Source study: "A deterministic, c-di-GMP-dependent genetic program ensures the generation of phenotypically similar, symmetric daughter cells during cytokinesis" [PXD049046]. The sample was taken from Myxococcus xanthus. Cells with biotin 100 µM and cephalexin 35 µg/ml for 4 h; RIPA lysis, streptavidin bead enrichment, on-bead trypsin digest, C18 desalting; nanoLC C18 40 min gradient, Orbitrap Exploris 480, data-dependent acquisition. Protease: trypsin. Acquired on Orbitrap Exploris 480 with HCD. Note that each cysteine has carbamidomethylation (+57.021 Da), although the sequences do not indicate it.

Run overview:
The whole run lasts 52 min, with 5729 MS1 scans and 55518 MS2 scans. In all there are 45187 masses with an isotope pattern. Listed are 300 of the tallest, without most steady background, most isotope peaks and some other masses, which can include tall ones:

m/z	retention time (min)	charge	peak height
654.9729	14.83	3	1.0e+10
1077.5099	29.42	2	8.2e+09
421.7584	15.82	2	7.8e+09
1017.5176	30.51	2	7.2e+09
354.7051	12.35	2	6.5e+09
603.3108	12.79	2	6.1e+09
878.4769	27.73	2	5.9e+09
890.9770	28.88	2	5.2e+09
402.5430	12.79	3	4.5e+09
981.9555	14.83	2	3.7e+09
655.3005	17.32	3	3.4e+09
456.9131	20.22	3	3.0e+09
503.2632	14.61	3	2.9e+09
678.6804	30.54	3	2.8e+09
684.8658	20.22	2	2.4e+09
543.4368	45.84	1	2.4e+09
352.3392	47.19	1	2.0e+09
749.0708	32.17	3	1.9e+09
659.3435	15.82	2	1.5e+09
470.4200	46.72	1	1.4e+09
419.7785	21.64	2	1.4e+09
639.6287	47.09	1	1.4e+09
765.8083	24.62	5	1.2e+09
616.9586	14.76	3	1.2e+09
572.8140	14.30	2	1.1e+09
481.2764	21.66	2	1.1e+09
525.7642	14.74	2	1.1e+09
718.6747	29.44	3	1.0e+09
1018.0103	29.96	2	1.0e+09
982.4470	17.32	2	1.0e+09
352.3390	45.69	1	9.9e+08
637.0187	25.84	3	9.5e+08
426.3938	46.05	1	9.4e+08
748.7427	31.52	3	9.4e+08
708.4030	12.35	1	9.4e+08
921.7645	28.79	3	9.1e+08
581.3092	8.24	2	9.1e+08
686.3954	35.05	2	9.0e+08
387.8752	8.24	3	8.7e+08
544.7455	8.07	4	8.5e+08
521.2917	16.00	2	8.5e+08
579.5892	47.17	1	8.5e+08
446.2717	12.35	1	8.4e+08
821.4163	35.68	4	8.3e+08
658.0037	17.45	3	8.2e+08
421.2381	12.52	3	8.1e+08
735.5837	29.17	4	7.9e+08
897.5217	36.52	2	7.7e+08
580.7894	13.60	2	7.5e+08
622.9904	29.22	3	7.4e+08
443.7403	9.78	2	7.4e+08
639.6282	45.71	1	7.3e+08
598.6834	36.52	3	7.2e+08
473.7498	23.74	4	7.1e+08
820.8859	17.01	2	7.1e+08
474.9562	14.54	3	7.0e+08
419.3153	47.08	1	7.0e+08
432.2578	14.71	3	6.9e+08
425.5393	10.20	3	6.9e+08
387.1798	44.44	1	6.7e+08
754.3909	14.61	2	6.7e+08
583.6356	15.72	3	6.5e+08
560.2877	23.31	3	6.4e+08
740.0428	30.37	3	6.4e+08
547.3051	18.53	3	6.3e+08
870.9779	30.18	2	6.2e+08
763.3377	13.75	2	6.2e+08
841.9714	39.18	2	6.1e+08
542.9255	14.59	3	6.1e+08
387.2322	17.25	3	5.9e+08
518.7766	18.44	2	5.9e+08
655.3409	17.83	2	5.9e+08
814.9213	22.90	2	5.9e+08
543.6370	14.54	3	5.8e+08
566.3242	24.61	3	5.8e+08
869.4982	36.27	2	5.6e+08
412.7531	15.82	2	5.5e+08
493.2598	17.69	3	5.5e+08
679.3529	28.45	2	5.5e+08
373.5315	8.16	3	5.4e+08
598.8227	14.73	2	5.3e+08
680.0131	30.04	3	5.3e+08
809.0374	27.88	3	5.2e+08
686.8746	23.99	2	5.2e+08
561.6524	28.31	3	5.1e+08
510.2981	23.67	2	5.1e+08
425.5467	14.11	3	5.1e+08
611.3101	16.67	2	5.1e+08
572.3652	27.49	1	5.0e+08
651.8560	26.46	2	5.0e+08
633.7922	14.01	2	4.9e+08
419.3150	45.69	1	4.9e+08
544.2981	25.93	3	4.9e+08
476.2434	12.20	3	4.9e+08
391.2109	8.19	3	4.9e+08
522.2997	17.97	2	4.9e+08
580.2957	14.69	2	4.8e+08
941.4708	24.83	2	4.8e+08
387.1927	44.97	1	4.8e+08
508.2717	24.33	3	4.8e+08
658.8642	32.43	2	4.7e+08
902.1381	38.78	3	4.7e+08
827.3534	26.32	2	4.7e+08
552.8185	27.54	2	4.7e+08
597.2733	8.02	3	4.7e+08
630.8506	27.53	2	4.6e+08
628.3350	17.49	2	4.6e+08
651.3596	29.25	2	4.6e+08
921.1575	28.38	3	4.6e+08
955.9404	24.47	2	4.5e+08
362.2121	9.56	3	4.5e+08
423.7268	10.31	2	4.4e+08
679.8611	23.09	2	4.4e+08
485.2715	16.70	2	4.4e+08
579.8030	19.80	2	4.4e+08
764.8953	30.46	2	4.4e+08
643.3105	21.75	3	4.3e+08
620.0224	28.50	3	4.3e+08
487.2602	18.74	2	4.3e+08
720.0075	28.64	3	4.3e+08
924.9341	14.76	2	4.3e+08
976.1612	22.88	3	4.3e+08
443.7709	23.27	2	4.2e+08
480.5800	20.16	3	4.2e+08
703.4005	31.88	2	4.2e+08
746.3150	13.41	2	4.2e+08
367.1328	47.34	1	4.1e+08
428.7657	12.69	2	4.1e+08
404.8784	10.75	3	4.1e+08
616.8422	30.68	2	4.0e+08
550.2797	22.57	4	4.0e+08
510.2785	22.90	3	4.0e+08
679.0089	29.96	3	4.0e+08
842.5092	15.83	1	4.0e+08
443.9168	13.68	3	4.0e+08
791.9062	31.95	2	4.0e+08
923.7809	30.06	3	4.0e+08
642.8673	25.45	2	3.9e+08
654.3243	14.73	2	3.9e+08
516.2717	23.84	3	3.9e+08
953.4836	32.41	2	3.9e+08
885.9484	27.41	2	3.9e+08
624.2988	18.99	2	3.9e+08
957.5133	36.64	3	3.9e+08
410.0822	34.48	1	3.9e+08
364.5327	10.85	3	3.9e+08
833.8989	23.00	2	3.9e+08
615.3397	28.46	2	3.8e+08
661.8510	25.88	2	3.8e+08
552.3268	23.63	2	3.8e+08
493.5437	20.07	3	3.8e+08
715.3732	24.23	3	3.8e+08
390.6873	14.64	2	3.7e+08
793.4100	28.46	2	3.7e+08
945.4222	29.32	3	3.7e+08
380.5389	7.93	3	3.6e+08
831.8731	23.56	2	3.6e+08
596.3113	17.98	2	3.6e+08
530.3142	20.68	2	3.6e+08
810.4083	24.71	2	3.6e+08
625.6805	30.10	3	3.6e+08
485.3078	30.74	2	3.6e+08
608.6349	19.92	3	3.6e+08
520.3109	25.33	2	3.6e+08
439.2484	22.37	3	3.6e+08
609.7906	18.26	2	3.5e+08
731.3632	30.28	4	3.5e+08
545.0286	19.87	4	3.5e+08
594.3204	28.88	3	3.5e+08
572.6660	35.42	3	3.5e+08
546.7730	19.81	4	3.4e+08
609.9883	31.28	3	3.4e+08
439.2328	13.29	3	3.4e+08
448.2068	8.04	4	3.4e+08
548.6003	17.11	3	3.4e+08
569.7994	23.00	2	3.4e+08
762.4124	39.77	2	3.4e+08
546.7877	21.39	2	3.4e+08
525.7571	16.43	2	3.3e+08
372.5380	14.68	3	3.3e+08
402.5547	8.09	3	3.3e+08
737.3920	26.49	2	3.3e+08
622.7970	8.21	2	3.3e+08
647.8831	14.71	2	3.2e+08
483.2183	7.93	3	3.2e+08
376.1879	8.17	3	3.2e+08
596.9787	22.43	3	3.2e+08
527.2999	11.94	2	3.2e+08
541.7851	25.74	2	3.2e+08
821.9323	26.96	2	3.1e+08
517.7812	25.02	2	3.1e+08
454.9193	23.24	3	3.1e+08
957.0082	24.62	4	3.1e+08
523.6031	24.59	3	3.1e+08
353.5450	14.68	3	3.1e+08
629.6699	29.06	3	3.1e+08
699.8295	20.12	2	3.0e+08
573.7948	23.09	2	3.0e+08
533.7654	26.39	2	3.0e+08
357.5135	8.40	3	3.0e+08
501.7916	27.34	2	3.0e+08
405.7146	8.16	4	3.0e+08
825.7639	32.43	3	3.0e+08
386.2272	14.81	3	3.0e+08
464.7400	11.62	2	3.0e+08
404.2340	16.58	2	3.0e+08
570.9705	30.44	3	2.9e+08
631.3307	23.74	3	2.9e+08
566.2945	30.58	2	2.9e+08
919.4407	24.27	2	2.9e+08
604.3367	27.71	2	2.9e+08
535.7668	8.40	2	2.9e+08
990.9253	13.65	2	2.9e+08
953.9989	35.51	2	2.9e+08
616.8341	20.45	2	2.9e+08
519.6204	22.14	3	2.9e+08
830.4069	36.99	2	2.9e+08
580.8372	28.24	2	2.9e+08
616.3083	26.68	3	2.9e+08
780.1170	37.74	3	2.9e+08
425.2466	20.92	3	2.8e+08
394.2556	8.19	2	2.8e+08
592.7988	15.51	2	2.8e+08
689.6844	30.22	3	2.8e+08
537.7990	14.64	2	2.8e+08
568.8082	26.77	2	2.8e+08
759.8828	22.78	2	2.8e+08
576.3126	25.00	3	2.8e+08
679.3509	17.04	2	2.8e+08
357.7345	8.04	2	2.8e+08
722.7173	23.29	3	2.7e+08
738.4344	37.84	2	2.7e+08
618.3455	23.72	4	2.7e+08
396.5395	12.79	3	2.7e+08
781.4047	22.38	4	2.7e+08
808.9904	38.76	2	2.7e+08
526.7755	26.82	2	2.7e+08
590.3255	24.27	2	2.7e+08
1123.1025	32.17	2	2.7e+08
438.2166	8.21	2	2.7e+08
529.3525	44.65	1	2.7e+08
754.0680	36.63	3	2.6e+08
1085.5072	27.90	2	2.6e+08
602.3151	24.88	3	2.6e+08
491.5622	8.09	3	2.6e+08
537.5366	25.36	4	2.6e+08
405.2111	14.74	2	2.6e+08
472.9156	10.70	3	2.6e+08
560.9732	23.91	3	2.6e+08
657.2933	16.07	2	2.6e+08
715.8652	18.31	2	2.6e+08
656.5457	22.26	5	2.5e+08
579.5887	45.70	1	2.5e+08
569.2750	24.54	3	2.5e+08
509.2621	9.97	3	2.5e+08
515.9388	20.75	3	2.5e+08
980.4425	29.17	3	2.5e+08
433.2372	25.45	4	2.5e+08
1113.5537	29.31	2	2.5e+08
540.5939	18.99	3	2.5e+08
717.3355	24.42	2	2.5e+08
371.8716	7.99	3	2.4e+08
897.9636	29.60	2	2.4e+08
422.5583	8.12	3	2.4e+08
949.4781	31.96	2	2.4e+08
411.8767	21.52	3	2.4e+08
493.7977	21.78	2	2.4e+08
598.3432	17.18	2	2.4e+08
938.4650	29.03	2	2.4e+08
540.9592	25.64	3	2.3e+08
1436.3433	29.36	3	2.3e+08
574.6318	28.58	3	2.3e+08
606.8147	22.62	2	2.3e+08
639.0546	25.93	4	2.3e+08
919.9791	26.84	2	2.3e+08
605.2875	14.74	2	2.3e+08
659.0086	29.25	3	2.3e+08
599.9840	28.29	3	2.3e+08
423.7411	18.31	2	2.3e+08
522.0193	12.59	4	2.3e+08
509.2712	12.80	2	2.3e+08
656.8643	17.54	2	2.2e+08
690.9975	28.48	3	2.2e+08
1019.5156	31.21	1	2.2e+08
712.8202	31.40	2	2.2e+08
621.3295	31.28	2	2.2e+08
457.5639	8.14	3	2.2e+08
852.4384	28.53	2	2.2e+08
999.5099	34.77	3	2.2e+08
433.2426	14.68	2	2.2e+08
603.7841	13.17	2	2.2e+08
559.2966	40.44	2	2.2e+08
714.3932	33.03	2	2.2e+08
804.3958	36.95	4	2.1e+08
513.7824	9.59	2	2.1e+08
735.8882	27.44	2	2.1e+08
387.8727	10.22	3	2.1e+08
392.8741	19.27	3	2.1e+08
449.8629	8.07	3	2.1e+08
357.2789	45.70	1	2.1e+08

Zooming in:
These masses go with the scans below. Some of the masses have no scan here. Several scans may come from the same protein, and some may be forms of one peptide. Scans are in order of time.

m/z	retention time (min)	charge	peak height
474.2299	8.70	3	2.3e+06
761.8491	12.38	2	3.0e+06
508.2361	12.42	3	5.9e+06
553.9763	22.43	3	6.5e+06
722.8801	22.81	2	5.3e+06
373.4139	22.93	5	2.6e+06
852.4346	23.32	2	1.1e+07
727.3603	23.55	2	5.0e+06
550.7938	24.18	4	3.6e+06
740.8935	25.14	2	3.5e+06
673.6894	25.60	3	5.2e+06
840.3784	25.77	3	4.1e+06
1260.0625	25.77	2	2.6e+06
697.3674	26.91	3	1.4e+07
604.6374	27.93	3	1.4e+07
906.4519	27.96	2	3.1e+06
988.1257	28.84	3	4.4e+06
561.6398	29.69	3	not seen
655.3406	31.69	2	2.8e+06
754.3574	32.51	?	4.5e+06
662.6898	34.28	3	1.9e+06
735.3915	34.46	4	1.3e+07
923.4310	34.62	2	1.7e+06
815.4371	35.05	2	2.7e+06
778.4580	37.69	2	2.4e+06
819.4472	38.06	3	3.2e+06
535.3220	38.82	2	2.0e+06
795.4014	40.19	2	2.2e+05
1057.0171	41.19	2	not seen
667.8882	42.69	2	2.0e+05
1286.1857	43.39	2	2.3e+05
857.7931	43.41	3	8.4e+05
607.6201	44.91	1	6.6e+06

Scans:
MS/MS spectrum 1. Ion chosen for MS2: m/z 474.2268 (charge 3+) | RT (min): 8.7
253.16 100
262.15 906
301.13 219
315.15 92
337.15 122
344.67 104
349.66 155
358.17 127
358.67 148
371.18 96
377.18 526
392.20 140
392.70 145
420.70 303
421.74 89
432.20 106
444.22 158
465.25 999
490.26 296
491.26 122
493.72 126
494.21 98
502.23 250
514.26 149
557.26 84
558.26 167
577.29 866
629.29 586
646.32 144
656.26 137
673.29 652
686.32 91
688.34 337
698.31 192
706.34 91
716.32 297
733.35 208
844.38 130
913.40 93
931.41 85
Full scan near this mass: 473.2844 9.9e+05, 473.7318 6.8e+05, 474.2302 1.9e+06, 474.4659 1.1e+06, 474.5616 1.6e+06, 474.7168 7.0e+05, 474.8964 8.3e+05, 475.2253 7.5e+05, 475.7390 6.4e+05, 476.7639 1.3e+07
Candidate: IREDDSQSLDSR
Reliability: 0.99
Not ruled out: nothing close
Explained peaks: 262.15: y2; 377.18: y3; 490.26: y4; 577.29: y5; 514.26: b4; 629.29: b5; 315.15: b5^2; 716.32: b6; 358.67: b6^2; 844.38: b7; 931.41: b8; 344.67: y6-NH3^2; 253.16: b2-NH3; 698.31: b6-H2O; 349.66: b6-H2O^2; 913.40: b8-H2O

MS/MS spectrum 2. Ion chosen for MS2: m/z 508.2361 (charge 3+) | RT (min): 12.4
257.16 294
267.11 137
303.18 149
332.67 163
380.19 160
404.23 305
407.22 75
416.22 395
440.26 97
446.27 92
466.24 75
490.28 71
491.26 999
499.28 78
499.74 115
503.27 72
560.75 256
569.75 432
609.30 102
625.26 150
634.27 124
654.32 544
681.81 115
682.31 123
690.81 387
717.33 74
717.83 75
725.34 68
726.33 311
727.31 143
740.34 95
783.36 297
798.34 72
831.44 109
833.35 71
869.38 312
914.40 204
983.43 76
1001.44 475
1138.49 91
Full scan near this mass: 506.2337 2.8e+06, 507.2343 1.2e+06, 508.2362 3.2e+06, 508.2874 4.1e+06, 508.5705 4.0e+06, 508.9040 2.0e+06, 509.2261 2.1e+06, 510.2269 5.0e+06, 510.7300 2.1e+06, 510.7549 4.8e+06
Candidate: AALEHSMEYSTQR
Reliability: 0.99
Not ruled out: nothing close
Explained peaks: 303.18: y2; 404.23: y3; 491.26: y4; 654.32: y5; 783.36: y6; 914.40: y7; 1001.44: y8; 1138.49: y9; 569.75: y9^2; 634.27: y10^2; 690.81: y11^2; 726.33: y12^2; 609.30: b6; 740.34: b7; 869.38: b8; 983.43: y8-H2O; 560.75: y9-H2O^2; 625.26: y10-H2O^2; 681.81: y11-H2O^2; 682.31: y11-NH3^2; 717.33: y12-H2O^2; 267.11: int(EH); 380.19: int(LEH); 717.83: y12-H2O^2 M+1

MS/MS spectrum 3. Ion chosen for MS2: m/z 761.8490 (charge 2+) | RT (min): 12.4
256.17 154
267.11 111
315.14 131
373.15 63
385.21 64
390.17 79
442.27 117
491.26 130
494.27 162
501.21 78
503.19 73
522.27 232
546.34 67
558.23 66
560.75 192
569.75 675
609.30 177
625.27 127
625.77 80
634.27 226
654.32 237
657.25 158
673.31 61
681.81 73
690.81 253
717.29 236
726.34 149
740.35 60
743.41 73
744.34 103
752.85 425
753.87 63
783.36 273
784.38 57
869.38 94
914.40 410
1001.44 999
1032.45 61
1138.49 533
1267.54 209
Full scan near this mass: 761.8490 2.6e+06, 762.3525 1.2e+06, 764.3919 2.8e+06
The same neutral mass as scan 2, in a different charge state and at about the same time. Recurring here: that scan's y6, y7, y8, y9, y9^2, y10^2, y11^2 and y12^2.
Candidate: AALEHSMEYSTQR
Reliability: 0.99
Not ruled out: nothing close
Explained peaks: 491.26: y4; 654.32: y5; 783.36: y6; 914.40: y7; 1001.44: y8; 1138.49: y9; 569.75: y9^2; 1267.54: y10; 634.27: y10^2; 690.81: y11^2; 726.34: y12^2; 256.17: b3; 385.21: b4; 522.27: b5; 609.30: b6; 869.38: b8; 1032.45: b9; 560.75: y9-H2O^2; 625.27: y10-H2O^2; 681.81: y11-H2O^2; 494.27: a5; 752.85: precursor-H2O^2; 267.11: int(EH)

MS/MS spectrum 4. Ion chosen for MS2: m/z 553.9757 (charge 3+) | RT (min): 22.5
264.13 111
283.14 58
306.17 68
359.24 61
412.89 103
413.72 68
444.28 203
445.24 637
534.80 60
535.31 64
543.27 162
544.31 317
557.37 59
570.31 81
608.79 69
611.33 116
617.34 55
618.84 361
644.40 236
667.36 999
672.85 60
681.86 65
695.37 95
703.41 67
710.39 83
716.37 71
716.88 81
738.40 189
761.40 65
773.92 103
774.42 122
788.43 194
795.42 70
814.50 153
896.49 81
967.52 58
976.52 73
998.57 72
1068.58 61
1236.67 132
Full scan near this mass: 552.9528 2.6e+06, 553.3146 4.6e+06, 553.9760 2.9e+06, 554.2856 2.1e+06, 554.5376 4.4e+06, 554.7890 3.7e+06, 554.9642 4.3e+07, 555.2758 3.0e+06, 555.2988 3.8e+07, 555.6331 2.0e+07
Candidate: LALEEKAEQLSLTSK
Reliability: 0.90
Not ruled out: nothing close
Explained peaks: 535.31: y5; 976.52: y9; 617.34: y11^2; 681.86: y12^2; 738.40: y13^2; 773.92: y14^2; 544.31: y10-NH3^2; 672.85: y12-H2O^2; 667.36: b6-NH3; 774.42: y14^2 M+1
Apparently also in the isolation window: TEVPPATASVVHDLAR, charge 3, m/z 554.96; its peaks: 359.24: y3; 611.33: y5; 710.39: y6; 896.49: y8; 1068.58: y10; 1236.67: y12

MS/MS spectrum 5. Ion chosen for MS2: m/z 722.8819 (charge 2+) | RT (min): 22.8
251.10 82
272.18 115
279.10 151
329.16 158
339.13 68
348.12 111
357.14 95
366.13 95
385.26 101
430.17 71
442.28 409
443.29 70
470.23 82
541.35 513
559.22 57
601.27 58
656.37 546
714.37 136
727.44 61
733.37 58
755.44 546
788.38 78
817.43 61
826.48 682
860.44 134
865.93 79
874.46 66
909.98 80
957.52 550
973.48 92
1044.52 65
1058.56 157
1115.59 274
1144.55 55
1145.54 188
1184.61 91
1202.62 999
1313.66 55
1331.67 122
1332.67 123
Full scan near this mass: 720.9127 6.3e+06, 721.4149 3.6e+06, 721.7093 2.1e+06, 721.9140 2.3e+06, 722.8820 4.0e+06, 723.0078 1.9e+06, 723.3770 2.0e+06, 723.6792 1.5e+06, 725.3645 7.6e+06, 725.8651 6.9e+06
Candidate: IESGTMAVDVGPLR
Reliability: 0.90
Not ruled out: nothing close
Explained peaks: 385.26: y3; 442.28: y4; 541.35: y5; 656.37: y6; 755.44: y7; 826.48: y8; 957.52: y9; 1058.56: y10; 1115.59: y11; 1202.62: y12; 1331.67: y13; 1184.61: y12-H2O; 1313.66: y13-H2O; 601.27: b6-H2O; 714.37: precursor-NH3^2; 1332.67: y13 M+1

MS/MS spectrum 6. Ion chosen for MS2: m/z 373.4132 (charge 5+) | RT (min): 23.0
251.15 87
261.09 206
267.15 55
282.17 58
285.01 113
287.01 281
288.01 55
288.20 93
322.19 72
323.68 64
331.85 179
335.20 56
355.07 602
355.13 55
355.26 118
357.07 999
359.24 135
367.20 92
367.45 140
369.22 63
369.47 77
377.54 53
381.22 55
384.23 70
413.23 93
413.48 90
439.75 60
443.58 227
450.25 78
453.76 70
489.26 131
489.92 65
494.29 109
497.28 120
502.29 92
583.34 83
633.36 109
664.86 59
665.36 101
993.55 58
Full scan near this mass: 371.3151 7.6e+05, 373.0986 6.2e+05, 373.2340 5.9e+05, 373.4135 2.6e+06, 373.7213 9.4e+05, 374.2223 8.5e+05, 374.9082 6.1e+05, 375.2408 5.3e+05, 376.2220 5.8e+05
Candidate: LVALHPTHPEALSHLAR isolated at M+1
Reliability: 0.70
Not ruled out: something unlisted (confidence 0.30)
Explained peaks: 359.24: y3; 583.34: y5; 384.23: y7^2; 993.55: y9; 497.28: y9^2; 331.85: y9^3; 377.54: y10^3; 664.86: y12^2; 443.58: y12^3; 489.26: y13^3; 439.75: y8-H2O^2; 322.19: int(ALH); 665.36: y12^2 M+1

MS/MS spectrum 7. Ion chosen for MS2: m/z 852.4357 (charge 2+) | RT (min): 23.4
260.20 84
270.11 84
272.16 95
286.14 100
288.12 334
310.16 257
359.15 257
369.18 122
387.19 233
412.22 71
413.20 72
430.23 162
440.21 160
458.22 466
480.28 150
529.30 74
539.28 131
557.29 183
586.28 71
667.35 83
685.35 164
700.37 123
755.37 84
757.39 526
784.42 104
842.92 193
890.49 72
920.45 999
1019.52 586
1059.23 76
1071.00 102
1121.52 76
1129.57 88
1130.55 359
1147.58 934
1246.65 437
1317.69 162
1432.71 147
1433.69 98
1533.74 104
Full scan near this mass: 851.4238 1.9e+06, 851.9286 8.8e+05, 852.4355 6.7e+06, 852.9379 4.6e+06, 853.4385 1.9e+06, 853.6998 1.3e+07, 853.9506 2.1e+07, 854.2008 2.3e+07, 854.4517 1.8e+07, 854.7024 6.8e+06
Candidate: VATDAVQVYGGYGYIK
Reliability: 0.99
Not ruled out: nothing close
Explained peaks: 260.20: y2; 480.28: y4; 700.37: y6; 757.39: y7; 920.45: y8; 1019.52: y9; 1147.58: y10; 1246.65: y11; 1317.69: y12; 1432.71: y13; 1533.74: y14; 272.16: b3; 387.19: b4; 458.22: b5; 557.29: b6; 685.35: b7; 784.42: b8; 1130.55: y10-NH3; 369.18: b4-H2O; 440.21: b5-H2O; 539.28: b6-H2O; 667.35: b7-H2O; 430.23: a5; 529.30: a6; 270.11: int(ATD-H2O); 286.14: int(DAV); 288.12: int(ATD)

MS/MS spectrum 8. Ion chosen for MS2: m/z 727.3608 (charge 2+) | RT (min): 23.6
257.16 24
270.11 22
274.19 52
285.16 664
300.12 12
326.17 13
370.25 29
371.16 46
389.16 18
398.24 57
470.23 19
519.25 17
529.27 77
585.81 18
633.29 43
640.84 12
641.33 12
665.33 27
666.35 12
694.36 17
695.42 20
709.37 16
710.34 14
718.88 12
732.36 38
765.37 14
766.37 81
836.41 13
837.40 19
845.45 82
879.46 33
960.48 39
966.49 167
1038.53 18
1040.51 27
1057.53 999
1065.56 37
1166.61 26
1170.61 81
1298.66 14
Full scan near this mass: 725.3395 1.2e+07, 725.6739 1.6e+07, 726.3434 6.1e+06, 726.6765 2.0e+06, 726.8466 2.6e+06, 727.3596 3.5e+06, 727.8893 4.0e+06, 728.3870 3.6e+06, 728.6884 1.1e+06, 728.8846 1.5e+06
Candidate: ASETVSLTFEDVR
Reliability: 0.99
Not ruled out: nothing close
Explained peaks: 274.19: y2; 665.33: y5; 766.37: y6; 879.46: y7; 966.49: y8; 1065.56: y9; 1166.61: y10; 257.16: y2-NH3; 270.11: b3-H2O; 371.16: b4-H2O; 470.23: b5-H2O

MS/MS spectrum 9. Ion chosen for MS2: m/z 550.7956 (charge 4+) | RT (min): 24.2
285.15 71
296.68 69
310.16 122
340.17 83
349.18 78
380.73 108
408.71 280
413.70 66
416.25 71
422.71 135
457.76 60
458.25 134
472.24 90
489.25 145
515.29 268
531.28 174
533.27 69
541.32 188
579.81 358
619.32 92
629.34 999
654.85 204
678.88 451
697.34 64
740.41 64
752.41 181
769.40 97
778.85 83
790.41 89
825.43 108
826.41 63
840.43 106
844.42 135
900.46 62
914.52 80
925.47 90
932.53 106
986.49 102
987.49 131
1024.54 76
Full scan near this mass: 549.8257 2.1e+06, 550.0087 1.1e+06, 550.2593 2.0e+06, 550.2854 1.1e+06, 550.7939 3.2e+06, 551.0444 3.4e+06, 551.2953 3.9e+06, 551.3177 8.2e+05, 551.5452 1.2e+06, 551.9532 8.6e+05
Candidate: HKGITCFVVEGRPEGLSVSK
Reliability: 0.90
Not ruled out: nothing close
Explained peaks: 515.29: y10^2; 579.81: y11^2; 629.34: y12^2; 678.88: y13^2; 752.41: y14^2; 697.34: b6; 349.18: b6^2; 844.42: b7; 422.71: b7^2; 472.24: b8^2; 340.17: b6-H2O^2; 826.41: b7-H2O; 413.70: b7-H2O^2; 925.47: b8-H2O; 1024.54: b9-H2O

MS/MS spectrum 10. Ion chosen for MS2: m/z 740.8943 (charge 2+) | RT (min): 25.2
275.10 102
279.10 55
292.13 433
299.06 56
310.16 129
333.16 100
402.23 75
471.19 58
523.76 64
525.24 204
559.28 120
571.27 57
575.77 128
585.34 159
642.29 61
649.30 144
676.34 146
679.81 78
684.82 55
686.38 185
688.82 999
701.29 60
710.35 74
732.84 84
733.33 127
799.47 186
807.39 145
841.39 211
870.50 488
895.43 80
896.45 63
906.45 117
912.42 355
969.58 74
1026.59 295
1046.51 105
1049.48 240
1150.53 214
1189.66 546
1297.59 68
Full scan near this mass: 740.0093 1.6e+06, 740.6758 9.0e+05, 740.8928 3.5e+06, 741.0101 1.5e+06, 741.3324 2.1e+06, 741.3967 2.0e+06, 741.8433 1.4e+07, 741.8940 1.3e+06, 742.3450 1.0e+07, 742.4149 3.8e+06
Candidate: YQYGVALTPEALR
Reliability: 0.99
Not ruled out: nothing close
Explained peaks: 585.34: y5; 686.38: y6; 799.47: y7; 870.50: y8; 969.58: y9; 1026.59: y10; 1189.66: y11; 292.13: b2; 896.45: b8; 275.10: b2-NH3
Apparently also in the isolation window: NAFTHAMYEAATR, charge 2, m/z 741.84; its peaks: 333.16: b3; 710.35: y6; 841.39: y7; 912.42: y8; 1049.48: y9; 1150.53: y10

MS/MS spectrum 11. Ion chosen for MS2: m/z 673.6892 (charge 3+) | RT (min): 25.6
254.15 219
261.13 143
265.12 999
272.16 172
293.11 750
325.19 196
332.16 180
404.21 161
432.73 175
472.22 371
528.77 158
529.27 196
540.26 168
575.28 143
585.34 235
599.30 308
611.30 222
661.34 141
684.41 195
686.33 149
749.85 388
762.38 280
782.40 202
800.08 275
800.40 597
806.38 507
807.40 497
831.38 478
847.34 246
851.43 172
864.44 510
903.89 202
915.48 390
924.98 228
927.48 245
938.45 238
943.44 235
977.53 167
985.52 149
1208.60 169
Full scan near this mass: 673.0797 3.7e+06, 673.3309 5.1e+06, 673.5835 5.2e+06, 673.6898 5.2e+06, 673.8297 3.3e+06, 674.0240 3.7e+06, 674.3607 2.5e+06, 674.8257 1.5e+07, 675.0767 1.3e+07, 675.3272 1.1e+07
Candidate: AVTALNQLCALGPVAGNHGR
Reliability: 0.99
Not ruled out: nothing close
Explained peaks: 540.26: y5; 611.30: y6; 404.21: y8^2; 864.44: y9; 432.73: y9^2; 977.53: y10; 1208.60: y12; 661.34: y13^2; 782.40: y15^2; 924.98: y18^2; 272.16: b3; 254.15: b3-H2O; 325.19: b4-H2O

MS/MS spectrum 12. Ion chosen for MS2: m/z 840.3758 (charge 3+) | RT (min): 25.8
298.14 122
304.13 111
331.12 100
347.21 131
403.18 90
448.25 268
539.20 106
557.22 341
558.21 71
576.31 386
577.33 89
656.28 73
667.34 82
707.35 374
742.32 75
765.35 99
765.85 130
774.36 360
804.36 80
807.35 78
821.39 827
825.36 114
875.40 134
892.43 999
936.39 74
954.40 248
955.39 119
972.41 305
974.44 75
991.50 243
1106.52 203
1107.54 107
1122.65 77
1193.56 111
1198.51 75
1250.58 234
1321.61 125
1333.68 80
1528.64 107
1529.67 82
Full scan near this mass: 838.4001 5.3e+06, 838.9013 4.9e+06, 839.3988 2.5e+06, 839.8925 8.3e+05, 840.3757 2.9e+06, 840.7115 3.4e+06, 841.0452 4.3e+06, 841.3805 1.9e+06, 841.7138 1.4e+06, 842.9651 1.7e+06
Candidate: FSSFCLTEPEAGSDVANMQTTAR
Reliability: 0.99
Not ruled out: nothing close
Explained peaks: 347.21: y3; 448.25: y4; 576.31: y5; 707.35: y6; 821.39: y7; 892.43: y8; 991.50: y9; 1106.52: y10; 1193.56: y11; 1250.58: y12; 1321.61: y13; 774.36: y15^2; 742.32: b6; 972.41: b8; 1198.51: b10; 1528.64: b14; 804.36: y7-NH3; 875.40: y8-NH3; 765.35: y15-H2O^2; 765.85: y15-NH3^2; 304.13: b3-H2O; 825.36: b7-H2O; 954.40: b8-H2O; 298.14: int(PEA); 331.12: int(AGSD); 557.22: int(PEAGSD)

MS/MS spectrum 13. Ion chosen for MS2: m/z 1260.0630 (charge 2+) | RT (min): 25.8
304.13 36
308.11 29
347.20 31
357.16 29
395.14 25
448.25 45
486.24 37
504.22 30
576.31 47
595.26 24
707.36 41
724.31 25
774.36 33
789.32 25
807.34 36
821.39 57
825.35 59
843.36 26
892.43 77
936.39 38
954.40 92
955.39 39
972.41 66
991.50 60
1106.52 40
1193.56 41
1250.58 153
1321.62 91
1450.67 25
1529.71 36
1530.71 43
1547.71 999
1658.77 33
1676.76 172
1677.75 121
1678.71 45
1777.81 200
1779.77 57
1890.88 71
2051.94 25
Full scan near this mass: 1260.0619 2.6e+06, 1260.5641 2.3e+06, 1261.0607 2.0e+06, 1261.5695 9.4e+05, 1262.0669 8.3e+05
The same neutral mass as scan 12, at another charge and at about the same time. The peaks in common include scan 12's y7, y8, y9, y10, y11, y12, y13 and y15^2.
Candidate: FSSFCLTEPEAGSDVANMQTTAR
Reliability: 0.99
Not ruled out: nothing close
Explained peaks: 347.20: y3; 448.25: y4; 576.31: y5; 707.36: y6; 821.39: y7; 892.43: y8; 991.50: y9; 1106.52: y10; 1193.56: y11; 1250.58: y12; 1321.62: y13; 1450.67: y14; 1547.71: y15; 774.36: y15^2; 1676.76: y16; 1777.81: y17; 1890.88: y18; 843.36: b7; 972.41: b8; 1529.71: y15-H2O; 1530.71: y15-NH3; 1658.77: y16-H2O; 304.13: b3-H2O; 724.31: b6-H2O; 825.35: b7-H2O; 954.40: b8-H2O; 308.11: int(FC); 395.14: int(SFC)

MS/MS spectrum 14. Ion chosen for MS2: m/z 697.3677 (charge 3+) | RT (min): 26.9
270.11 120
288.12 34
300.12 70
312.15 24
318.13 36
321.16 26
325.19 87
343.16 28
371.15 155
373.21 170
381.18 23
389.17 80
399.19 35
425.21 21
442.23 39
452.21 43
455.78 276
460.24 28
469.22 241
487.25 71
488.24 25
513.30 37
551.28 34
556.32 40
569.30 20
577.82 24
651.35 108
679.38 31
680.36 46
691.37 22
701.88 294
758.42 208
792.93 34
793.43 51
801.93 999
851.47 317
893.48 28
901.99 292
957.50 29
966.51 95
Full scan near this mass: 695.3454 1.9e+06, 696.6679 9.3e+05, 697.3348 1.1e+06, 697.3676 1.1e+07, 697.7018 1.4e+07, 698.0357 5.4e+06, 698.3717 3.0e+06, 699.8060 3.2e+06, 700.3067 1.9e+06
Candidate: ASETVSLTFEDVRVPVANR
Reliability: 0.99
Not ruled out: nothing close
Explained peaks: 556.32: y5; 455.78: y8^2; 513.30: y9^2; 577.82: y10^2; 651.35: y11^2; 701.88: y12^2; 758.42: y13^2; 801.93: y14^2; 851.47: y15^2; 901.99: y16^2; 966.51: y17^2; 288.12: b3; 389.17: b4; 488.24: b5; 569.30: y10-NH3^2; 792.93: y14-H2O^2; 793.43: y14-NH3^2; 893.48: y16-NH3^2; 957.50: y17-H2O^2; 270.11: b3-H2O; 371.15: b4-H2O; 460.24: a5; 691.37: precursor-H2O^3; 300.12: int(SET-H2O); 318.13: int(SET)

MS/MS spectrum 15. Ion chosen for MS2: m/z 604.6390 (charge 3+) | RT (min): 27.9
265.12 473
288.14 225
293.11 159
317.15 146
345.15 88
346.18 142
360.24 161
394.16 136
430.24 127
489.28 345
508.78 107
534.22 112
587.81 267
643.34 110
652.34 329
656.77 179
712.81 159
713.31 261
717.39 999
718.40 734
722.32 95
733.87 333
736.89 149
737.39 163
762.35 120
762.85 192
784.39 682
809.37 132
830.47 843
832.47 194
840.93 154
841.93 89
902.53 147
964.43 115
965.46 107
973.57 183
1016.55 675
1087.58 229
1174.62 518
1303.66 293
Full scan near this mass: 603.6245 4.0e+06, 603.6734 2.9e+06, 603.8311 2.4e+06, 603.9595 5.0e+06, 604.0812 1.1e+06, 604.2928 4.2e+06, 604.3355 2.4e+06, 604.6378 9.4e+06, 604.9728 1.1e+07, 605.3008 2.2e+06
Candidate: MLTYESAWLLDEGKR
Reliability: 0.99
Not ruled out: nothing close
Explained peaks: 360.24: y3; 489.28: y4; 717.39: y6; 830.47: y7; 1016.55: y8; 508.78: y8^2; 1087.58: y9; 1174.62: y10; 587.81: y10^2; 1303.66: y11; 652.34: y11^2; 733.87: y12^2; 784.39: y13^2; 840.93: y14^2; 346.18: b3; 643.34: y11-H2O^2; 964.43: b8-H2O; 265.12: int(TY); 293.11: int(YE); 394.16: int(TYE)

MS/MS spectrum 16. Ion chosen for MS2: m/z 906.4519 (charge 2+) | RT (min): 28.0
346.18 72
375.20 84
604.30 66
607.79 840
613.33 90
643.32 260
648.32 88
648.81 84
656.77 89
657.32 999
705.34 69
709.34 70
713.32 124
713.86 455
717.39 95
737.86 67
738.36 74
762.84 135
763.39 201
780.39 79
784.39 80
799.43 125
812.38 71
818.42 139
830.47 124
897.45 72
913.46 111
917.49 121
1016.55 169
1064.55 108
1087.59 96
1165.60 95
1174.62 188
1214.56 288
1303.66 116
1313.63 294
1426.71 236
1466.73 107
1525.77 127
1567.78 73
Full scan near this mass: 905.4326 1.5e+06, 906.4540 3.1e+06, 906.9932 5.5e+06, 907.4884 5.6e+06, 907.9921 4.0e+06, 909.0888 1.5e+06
The same neutral mass as scan 15, in a different charge state and at about the same time. The peaks in common include scan 15's b3, y6, y7, y8, y9, y10, y11 and y13^2.
Candidate: MLTYESAWLLDEGKR
Reliability: 0.99
Not ruled out: nothing close
Explained peaks: 604.30: y5; 717.39: y6; 830.47: y7; 1016.55: y8; 1087.59: y9; 1174.62: y10; 1303.66: y11; 1466.73: y12; 1567.78: y13; 784.39: y13^2; 346.18: b3; 643.32: y11-H2O^2; 897.45: precursor-H2O^2

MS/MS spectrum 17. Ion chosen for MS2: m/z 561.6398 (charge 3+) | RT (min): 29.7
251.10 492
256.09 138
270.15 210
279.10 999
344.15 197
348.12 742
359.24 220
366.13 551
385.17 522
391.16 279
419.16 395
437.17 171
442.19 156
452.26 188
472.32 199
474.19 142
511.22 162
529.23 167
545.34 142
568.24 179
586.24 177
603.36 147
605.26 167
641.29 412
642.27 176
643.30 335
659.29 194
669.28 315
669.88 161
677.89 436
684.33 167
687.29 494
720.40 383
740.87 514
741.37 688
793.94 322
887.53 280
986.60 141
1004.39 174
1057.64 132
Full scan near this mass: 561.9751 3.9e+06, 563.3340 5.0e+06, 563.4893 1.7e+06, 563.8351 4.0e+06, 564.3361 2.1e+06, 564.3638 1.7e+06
Candidate: AAADPEAAVAALESLKR
Reliability: 0.90
Not ruled out: nothing close
Explained peaks: 887.53: y8; 986.60: y9; 1057.64: y10; 677.89: y13^2

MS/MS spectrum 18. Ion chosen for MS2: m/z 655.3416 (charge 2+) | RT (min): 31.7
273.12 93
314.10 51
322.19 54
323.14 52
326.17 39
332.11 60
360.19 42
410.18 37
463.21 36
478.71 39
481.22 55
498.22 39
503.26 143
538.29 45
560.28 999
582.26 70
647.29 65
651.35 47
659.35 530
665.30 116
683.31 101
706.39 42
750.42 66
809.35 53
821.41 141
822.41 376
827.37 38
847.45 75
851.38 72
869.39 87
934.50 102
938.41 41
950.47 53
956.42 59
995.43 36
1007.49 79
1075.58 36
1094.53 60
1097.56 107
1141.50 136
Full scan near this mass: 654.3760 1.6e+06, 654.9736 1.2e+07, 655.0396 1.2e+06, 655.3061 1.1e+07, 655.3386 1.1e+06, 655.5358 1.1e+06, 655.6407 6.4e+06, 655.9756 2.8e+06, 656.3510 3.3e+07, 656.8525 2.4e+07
Candidate: unassigned

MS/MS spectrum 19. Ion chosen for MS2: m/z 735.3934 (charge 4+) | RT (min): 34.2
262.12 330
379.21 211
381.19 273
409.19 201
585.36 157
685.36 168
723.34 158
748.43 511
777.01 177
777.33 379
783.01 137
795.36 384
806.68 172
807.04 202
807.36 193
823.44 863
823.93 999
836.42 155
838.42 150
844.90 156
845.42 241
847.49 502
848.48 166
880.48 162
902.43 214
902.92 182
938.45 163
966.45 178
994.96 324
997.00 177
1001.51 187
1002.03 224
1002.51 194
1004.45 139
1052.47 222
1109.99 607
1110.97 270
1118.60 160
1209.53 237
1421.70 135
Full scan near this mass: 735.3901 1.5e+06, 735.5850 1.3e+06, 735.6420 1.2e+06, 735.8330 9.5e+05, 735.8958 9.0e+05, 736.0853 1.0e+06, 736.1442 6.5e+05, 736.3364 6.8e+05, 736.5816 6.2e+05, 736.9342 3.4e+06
Candidate: VQGTSVVVGVTQHAQESLGDVVYVELPK
Reliability: 0.60
Not ruled out: something unlisted (confidence 0.40)
Explained peaks: 585.36: y5; 748.43: y6; 847.49: y7; 1118.60: y10; 823.93: y15^2; 997.00: b20^2; 845.42: b17-H2O^2
Apparently also in the isolation window: GFGFIAQDDGGADVFCHHTAIQTDGFR, charge 4, m/z 735.58; its peaks: 262.12: b3; 379.21: y3; 409.19: b4; 723.34: y6; 836.42: y7

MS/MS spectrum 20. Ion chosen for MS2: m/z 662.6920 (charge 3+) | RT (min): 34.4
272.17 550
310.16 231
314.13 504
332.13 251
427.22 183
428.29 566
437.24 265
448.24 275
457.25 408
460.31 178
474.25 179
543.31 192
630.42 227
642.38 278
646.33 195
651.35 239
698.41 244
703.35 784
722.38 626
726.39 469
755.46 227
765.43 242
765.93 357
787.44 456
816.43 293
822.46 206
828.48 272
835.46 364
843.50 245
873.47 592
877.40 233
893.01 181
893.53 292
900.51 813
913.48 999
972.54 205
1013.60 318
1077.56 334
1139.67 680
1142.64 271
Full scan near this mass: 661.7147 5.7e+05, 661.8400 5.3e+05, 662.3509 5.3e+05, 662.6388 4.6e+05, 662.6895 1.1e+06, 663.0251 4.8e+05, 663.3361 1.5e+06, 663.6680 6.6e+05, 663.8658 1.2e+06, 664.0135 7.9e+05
Candidate: SLHVFAAFVTPLGTAANNR
Reliability: 0.99
Not ruled out: nothing close
Explained peaks: 474.25: y4; 646.33: y6; 703.35: y7; 816.43: y8; 913.48: y9; 457.25: y9^2; 437.24: b4; 726.39: b7; 873.47: b8; 972.54: b9; 448.24: y9-H2O^2
Apparently also in the isolation window: AMEFLQKPLSSLVDPIAK, charge 3, m/z 663.04; its peaks: 332.13: b3; 428.29: y4; 543.31: y5; 642.38: y6; 1139.67: y11

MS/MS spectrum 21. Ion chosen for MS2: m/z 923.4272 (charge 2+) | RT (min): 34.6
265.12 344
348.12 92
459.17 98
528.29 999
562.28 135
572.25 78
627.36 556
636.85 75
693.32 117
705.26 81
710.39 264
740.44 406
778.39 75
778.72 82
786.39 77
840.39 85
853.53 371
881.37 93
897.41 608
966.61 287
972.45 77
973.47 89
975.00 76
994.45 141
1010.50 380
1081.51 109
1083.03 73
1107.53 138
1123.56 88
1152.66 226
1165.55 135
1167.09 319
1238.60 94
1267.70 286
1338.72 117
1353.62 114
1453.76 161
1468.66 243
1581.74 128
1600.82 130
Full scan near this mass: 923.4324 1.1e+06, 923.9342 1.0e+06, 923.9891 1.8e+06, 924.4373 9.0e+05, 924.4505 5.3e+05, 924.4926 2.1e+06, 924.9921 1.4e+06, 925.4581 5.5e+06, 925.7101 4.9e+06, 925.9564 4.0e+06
Candidate: TYIDDDLLGFMSAEGAK
Reliability: 0.90
Not ruled out: nothing close
Explained peaks: 562.28: y6; 693.32: y7; 840.39: y8; 897.41: y9; 1010.50: y10; 1238.60: y12; 1353.62: y13; 1468.66: y14; 1581.74: y15; 265.12: b2; 705.26: b6-H2O; 459.17: int(IDDD)
Apparently also in the isolation window: VFFDADGELLIVPQAGR, charge 2, m/z 923.99; its peaks: 528.29: y5; 627.36: y6; 740.44: y7; 853.53: y8; 881.37: b8; 994.45: b9; 1107.53: b10; 1152.66: y11; 1267.70: y12; 1453.76: y14

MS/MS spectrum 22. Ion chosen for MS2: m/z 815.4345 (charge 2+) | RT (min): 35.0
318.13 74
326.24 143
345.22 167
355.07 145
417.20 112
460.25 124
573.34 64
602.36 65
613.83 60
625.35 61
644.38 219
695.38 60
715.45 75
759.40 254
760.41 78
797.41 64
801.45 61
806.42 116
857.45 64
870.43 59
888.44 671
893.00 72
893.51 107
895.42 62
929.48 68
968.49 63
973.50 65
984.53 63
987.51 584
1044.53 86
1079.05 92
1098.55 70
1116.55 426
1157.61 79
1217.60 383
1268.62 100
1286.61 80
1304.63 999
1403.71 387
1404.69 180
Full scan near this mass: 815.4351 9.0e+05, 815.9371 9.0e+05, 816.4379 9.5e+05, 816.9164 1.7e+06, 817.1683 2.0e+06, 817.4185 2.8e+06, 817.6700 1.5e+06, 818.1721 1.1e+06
Candidate: LLVSTEVEDALDAVR
Reliability: 0.99
Not ruled out: nothing close
Explained peaks: 345.22: y3; 460.25: y4; 573.34: y5; 644.38: y6; 759.40: y7; 888.44: y8; 987.51: y9; 1116.55: y10; 1217.60: y11; 1304.63: y12; 1403.71: y13; 326.24: b3; 870.43: y8-H2O; 1098.55: y10-H2O; 1286.61: y12-H2O; 625.35: b6-H2O; 968.49: b9-H2O; 318.13: int(STE); 417.20: int(VSTE)

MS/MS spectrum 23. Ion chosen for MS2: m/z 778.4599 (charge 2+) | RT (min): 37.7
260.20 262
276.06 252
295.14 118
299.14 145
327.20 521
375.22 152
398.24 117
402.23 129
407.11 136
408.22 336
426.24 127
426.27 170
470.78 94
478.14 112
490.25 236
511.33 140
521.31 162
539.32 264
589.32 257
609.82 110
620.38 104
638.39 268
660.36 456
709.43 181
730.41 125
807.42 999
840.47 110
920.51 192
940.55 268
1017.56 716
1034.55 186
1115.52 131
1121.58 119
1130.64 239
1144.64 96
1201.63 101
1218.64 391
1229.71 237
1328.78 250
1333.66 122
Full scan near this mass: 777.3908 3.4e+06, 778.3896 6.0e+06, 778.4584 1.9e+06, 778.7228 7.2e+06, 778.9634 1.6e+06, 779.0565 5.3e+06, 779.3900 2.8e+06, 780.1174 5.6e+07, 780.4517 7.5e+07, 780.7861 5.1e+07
Candidate: NIVVLPVLFEGEVK
Reliability: 0.90
Not ruled out: nothing close
Explained peaks: 375.22: y3; 920.51: y8; 1017.56: y9; 1130.64: y10; 1229.71: y11; 1328.78: y12; 327.20: b3; 426.27: b4
Apparently also in the isolation window: AGPSLIVAMCDPSNIFAVDDLK, charge 3, m/z 778.39; its peaks: 260.20: y2; 426.24: b5; 490.25: y4; 539.32: b6; 589.32: y5; 638.39: b7; 660.36: y6; 709.43: b8; 807.42: y7; 840.47: b9; 1034.55: y9; 1115.52: b11; 1121.58: y10; 1218.64: y11; 1333.66: y12

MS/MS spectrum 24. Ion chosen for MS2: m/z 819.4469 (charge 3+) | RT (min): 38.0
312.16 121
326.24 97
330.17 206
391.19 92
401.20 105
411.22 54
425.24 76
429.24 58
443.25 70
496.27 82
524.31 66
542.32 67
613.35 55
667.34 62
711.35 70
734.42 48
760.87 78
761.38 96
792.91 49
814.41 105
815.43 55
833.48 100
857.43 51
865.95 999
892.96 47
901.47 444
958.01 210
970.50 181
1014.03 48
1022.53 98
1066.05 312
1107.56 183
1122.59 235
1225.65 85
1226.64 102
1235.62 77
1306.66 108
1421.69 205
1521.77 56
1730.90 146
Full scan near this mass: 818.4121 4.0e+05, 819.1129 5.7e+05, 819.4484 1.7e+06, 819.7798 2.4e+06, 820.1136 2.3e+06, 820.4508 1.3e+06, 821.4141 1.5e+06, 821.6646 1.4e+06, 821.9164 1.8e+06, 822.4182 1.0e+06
Candidate: VILSELAPLVDAQHGVFYISER
Reliability: 0.99
Not ruled out: nothing close
Explained peaks: 391.19: y3; 667.34: y5; 814.41: y6; 970.50: y8; 1107.56: y9; 1235.62: y10; 1306.66: y11; 1421.69: y12; 711.35: y12^2; 760.87: y13^2; 1730.90: y15; 865.95: y15^2; 901.47: y16^2; 958.01: y17^2; 1022.53: y18^2; 1066.05: y19^2; 1122.59: y20^2; 326.24: b3; 542.32: b5; 857.43: y15-NH3^2; 892.96: y16-NH3^2; 1014.03: y18-NH3^2; 524.31: b5-H2O; 312.16: int(LSE-H2O); 330.17: int(LSE); 411.22: int(ELAP); 425.24: int(PLVD); 443.25: int(ILSE); 496.27: int(PLVDA)

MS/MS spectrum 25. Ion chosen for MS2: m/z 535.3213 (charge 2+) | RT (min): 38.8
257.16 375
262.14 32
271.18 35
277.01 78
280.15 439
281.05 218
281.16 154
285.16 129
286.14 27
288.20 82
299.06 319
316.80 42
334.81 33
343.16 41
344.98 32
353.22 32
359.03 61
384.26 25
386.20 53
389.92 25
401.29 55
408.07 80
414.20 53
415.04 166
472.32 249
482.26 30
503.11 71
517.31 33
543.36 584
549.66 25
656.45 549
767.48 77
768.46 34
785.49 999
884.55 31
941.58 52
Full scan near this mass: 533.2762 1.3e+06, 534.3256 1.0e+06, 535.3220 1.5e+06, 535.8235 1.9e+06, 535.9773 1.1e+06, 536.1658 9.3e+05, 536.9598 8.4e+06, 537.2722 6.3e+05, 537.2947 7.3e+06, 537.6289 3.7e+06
Candidate: AGGVELAALLR
Reliability: 0.99
Not ruled out: nothing close
Explained peaks: 288.20: y2; 401.29: y3; 472.32: y4; 543.36: y5; 656.45: y6; 785.49: y7; 884.55: y8; 941.58: y9; 285.16: b4; 414.20: b5; 271.18: y2-NH3; 384.26: y3-NH3; 767.48: y7-H2O; 768.46: y7-NH3; 257.16: a4; 386.20: a5; 343.16: int(GGVE)

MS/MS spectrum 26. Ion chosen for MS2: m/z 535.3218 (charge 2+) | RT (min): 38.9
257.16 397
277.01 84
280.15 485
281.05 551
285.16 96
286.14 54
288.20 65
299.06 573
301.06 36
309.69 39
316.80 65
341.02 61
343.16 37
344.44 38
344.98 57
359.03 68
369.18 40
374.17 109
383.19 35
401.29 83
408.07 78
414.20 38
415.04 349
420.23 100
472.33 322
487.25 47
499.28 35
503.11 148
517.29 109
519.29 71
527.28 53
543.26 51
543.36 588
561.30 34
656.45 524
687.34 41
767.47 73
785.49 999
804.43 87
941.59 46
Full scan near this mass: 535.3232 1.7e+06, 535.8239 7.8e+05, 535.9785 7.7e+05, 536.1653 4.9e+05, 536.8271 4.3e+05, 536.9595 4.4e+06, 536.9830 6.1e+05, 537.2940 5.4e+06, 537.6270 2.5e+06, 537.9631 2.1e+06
Same precursor as scan 25 and at about the same time. Shared peaks include that scan's b5, y2, y3, y4, y5, y6, y7 and y9.
Candidate: AGGVELAALLR
Reliability: 0.99
Not ruled out: nothing close
Explained peaks: 288.20: y2; 401.29: y3; 472.33: y4; 543.36: y5; 656.45: y6; 785.49: y7; 941.59: y9; 285.16: b4; 414.20: b5; 527.28: b6; 767.47: y7-H2O; 257.16: a4; 286.14: int(GVE); 343.16: int(GGVE)
Apparently also in the isolation window: EAPFELLGEVVWSK, charge 3, m/z 535.28; its peaks: 420.23: y3; 519.29: y4; 687.34: b6; 804.43: y7

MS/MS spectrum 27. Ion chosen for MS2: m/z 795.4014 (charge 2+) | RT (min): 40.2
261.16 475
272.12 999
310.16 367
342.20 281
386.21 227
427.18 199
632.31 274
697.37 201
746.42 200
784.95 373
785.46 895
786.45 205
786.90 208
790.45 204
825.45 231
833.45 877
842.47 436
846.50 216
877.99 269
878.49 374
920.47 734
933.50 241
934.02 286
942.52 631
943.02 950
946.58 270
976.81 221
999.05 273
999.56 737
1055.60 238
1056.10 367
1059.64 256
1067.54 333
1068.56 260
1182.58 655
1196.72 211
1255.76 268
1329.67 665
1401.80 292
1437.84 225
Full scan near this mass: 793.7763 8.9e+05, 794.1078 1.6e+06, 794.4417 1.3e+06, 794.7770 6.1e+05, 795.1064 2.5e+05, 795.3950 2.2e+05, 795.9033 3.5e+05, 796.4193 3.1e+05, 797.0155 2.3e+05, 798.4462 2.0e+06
Candidate: FLFDFSPESVVFR
Reliability: 0.90
Not ruled out: nothing close
Explained peaks: 833.45: y7; 920.47: y8; 1067.54: y9; 1182.58: y10; 1329.67: y11; 261.16: b2; 786.90: precursor-NH3^2

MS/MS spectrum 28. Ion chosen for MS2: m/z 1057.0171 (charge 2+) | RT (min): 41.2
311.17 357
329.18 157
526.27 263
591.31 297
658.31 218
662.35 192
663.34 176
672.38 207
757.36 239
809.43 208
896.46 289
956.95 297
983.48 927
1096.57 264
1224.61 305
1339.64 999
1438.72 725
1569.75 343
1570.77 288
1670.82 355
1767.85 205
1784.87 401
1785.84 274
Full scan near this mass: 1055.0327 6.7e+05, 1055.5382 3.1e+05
Candidate: NTINTMVDQLSSFASEVTR
Reliability: 0.99
Not ruled out: nothing close
Explained peaks: 591.31: y5; 662.35: y6; 809.43: y7; 896.46: y8; 983.48: y9; 1096.57: y10; 1224.61: y11; 1339.64: y12; 1438.72: y13; 1569.75: y14; 1670.82: y15; 1784.87: y16; 329.18: b3; 1767.85: y16-NH3; 311.17: b3-H2O; 526.27: b5-H2O; 757.36: b7-NH3

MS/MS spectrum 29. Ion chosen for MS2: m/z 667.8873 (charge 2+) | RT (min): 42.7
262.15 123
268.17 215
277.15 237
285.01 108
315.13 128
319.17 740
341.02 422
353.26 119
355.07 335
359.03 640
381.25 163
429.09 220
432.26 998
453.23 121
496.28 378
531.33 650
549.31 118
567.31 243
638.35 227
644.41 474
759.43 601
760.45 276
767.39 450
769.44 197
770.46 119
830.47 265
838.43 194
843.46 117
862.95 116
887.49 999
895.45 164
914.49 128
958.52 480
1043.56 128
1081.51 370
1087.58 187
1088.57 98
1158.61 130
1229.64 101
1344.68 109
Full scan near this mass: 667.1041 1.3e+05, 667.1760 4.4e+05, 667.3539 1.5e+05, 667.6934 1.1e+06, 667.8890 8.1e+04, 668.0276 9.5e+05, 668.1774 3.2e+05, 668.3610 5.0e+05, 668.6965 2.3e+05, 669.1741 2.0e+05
Candidate: (-17.03)-QLDLLAALAAQPK
Reliability: 0.60
Not ruled out: QLHVSPRTLQR (confidence 0.05); something unlisted (confidence 0.35)
The fragments do not clearly separate these candidates.
Explained peaks (first sequence): 769.44: y8; 453.23: b4

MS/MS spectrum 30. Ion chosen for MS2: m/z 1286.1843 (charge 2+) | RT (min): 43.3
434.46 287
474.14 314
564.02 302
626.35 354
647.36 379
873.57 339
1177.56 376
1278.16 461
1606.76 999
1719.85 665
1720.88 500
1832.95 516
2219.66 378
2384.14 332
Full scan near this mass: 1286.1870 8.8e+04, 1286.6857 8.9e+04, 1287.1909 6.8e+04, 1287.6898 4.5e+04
Candidate: TPLNSLLILSQTLSDNVDGNLTSR
Reliability: 0.90
Not ruled out: nothing close
Explained peaks: 647.36: y6; 1177.56: y11; 1606.76: y15; 1719.85: y16; 1832.95: y17; 626.35: b6

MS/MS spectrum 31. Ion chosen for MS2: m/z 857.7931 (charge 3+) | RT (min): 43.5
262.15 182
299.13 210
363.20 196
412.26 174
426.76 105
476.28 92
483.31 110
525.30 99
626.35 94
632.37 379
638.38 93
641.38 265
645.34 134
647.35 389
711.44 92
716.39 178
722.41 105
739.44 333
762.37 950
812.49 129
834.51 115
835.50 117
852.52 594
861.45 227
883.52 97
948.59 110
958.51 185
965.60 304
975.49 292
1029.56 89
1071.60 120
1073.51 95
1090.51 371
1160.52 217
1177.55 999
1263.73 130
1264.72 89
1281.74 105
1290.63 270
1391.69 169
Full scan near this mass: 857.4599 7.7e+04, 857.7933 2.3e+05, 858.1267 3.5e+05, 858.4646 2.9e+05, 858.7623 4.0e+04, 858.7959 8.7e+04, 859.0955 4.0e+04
The same neutral mass as scan 30, in a different charge state and at about the same time. The peaks in common include scan 30's b6, y6 and y11.
Candidate: TPLNSLLILSQTLSDNVDGNLTSR
Reliability: 0.99
Not ruled out: nothing close
Explained peaks: 262.15: y2; 363.20: y3; 476.28: y4; 647.35: y6; 762.37: y7; 861.45: y8; 975.49: y9; 1090.51: y10; 1177.55: y11; 1290.63: y12; 1391.69: y13; 626.35: b6; 739.44: b7; 852.52: b8; 965.60: b9; 1281.74: b12; 1160.52: y11-NH3; 722.41: b7-NH3; 834.51: b8-H2O; 835.50: b8-NH3; 948.59: b9-NH3; 1263.73: b12-H2O; 1264.72: b12-NH3; 711.44: a7; 525.30: int(PLNSL)

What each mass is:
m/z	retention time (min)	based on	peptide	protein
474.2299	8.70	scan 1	IREDDSQSLDSR	histidine kinase (Q1DEE3)
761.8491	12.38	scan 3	AALEHSMEYSTQR	Acyl-CoA dehydrogenase (A0AAE6G4U7)
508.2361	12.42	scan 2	AALEHSMEYSTQR	Acyl-CoA dehydrogenase (A0AAE6G4U7)
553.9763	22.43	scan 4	LALEEKAEQLSLTSK	histidine kinase (Q1DEE3)
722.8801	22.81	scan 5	IESGTMAVDVGPLR	histidine kinase (Q1DEE3)
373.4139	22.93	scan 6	LVALHPTHPEALSHLAR isolated at M+1 (uncertain)	Tetratricopeptide repeat protein (A0AAE6G3S8), if the peptide is right
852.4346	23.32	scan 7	VATDAVQVYGGYGYIK	Acyl-CoA dehydrogenase (A0AAE6G4U7)
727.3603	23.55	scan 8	ASETVSLTFEDVR	Acyl-CoA dehydrogenase (A0AAE6G4U7)
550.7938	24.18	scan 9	HKGITCFVVEGRPEGLSVSK	Acyl-CoA dehydrogenase (A0AAE6G4U7)
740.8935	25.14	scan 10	YQYGVALTPEALR	devR
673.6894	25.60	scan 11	AVTALNQLCALGPVAGNHGR	devR
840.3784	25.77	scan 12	FSSFCLTEPEAGSDVANMQTTAR	Acyl-CoA dehydrogenase (A0AAE6G4U7)
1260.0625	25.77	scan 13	FSSFCLTEPEAGSDVANMQTTAR	Acyl-CoA dehydrogenase (A0AAE6G4U7)
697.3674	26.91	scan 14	ASETVSLTFEDVRVPVANR	Acyl-CoA dehydrogenase (A0AAE6G4U7)
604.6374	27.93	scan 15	MLTYESAWLLDEGKR	Acyl-CoA dehydrogenase (A0AAE6G4U7)
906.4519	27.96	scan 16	MLTYESAWLLDEGKR	Acyl-CoA dehydrogenase (A0AAE6G4U7)
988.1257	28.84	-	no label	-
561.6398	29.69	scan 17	AAADPEAAVAALESLKR	histidine kinase (Q1DEE3)
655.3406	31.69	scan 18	no label	-
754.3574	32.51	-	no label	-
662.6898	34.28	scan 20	SLHVFAAFVTPLGTAANNR	devR
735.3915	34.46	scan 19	VQGTSVVVGVTQHAQESLGDVVYVELPK (uncertain)	gcvH, if the peptide is right
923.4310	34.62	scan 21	TYIDDDLLGFMSAEGAK	devR
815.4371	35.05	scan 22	LLVSTEVEDALDAVR	histidine kinase (Q1DEE3)
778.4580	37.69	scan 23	NIVVLPVLFEGEVK	histidine kinase (Q1DEE3)
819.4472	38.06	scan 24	VILSELAPLVDAQHGVFYISER	histidine kinase (Q1DEE3)
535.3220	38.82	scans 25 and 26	AGGVELAALLR	devR
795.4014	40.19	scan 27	FLFDFSPESVVFR	devR
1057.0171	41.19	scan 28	NTINTMVDQLSSFASEVTR	histidine kinase (Q1DEE3)
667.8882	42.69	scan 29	(-17.03)-QLDLLAALAAQPK (uncertain)	Tetratricopeptide repeat protein (A0AAE6G3S8), if the peptide is right
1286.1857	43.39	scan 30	TPLNSLLILSQTLSDNVDGNLTSR	histidine kinase (Q1DEE3)
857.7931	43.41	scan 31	TPLNSLLILSQTLSDNVDGNLTSR	histidine kinase (Q1DEE3)
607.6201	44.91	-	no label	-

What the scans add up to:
- Scans 1, 4, 5, 17, 22, 23, 24, 28, 30 and 31: 9 peptides of histidine kinase (MXAN_0712, Q1DEE3). These scans cover residues 21-32, 528-546, 1033-1054, 1120-1133, 1254-1268, 1283-1306, 1334-1347, 1590-1604 and 1663-1679 of its 1967 residues.
- Scans 2, 3, 7, 8, 9, 12, 13, 14, 15 and 16: 7 peptides of Acyl-CoA dehydrogenase (BHS09_29615, A0AAE6G4U7). These scans cover residues 119-141, 177-196, 205-223, 255-267, 296-310 and 329-344 of its 378 residues.
- Scans 10, 11, 20, 21, 25, 26 and 27: 6 peptides of CRISPR-associated protein Cas7/Cst2/DevR (devR, Q07765). These scans cover residues 2-20, 91-107, 169-181, 186-218 and 237-247 of its 302 residues.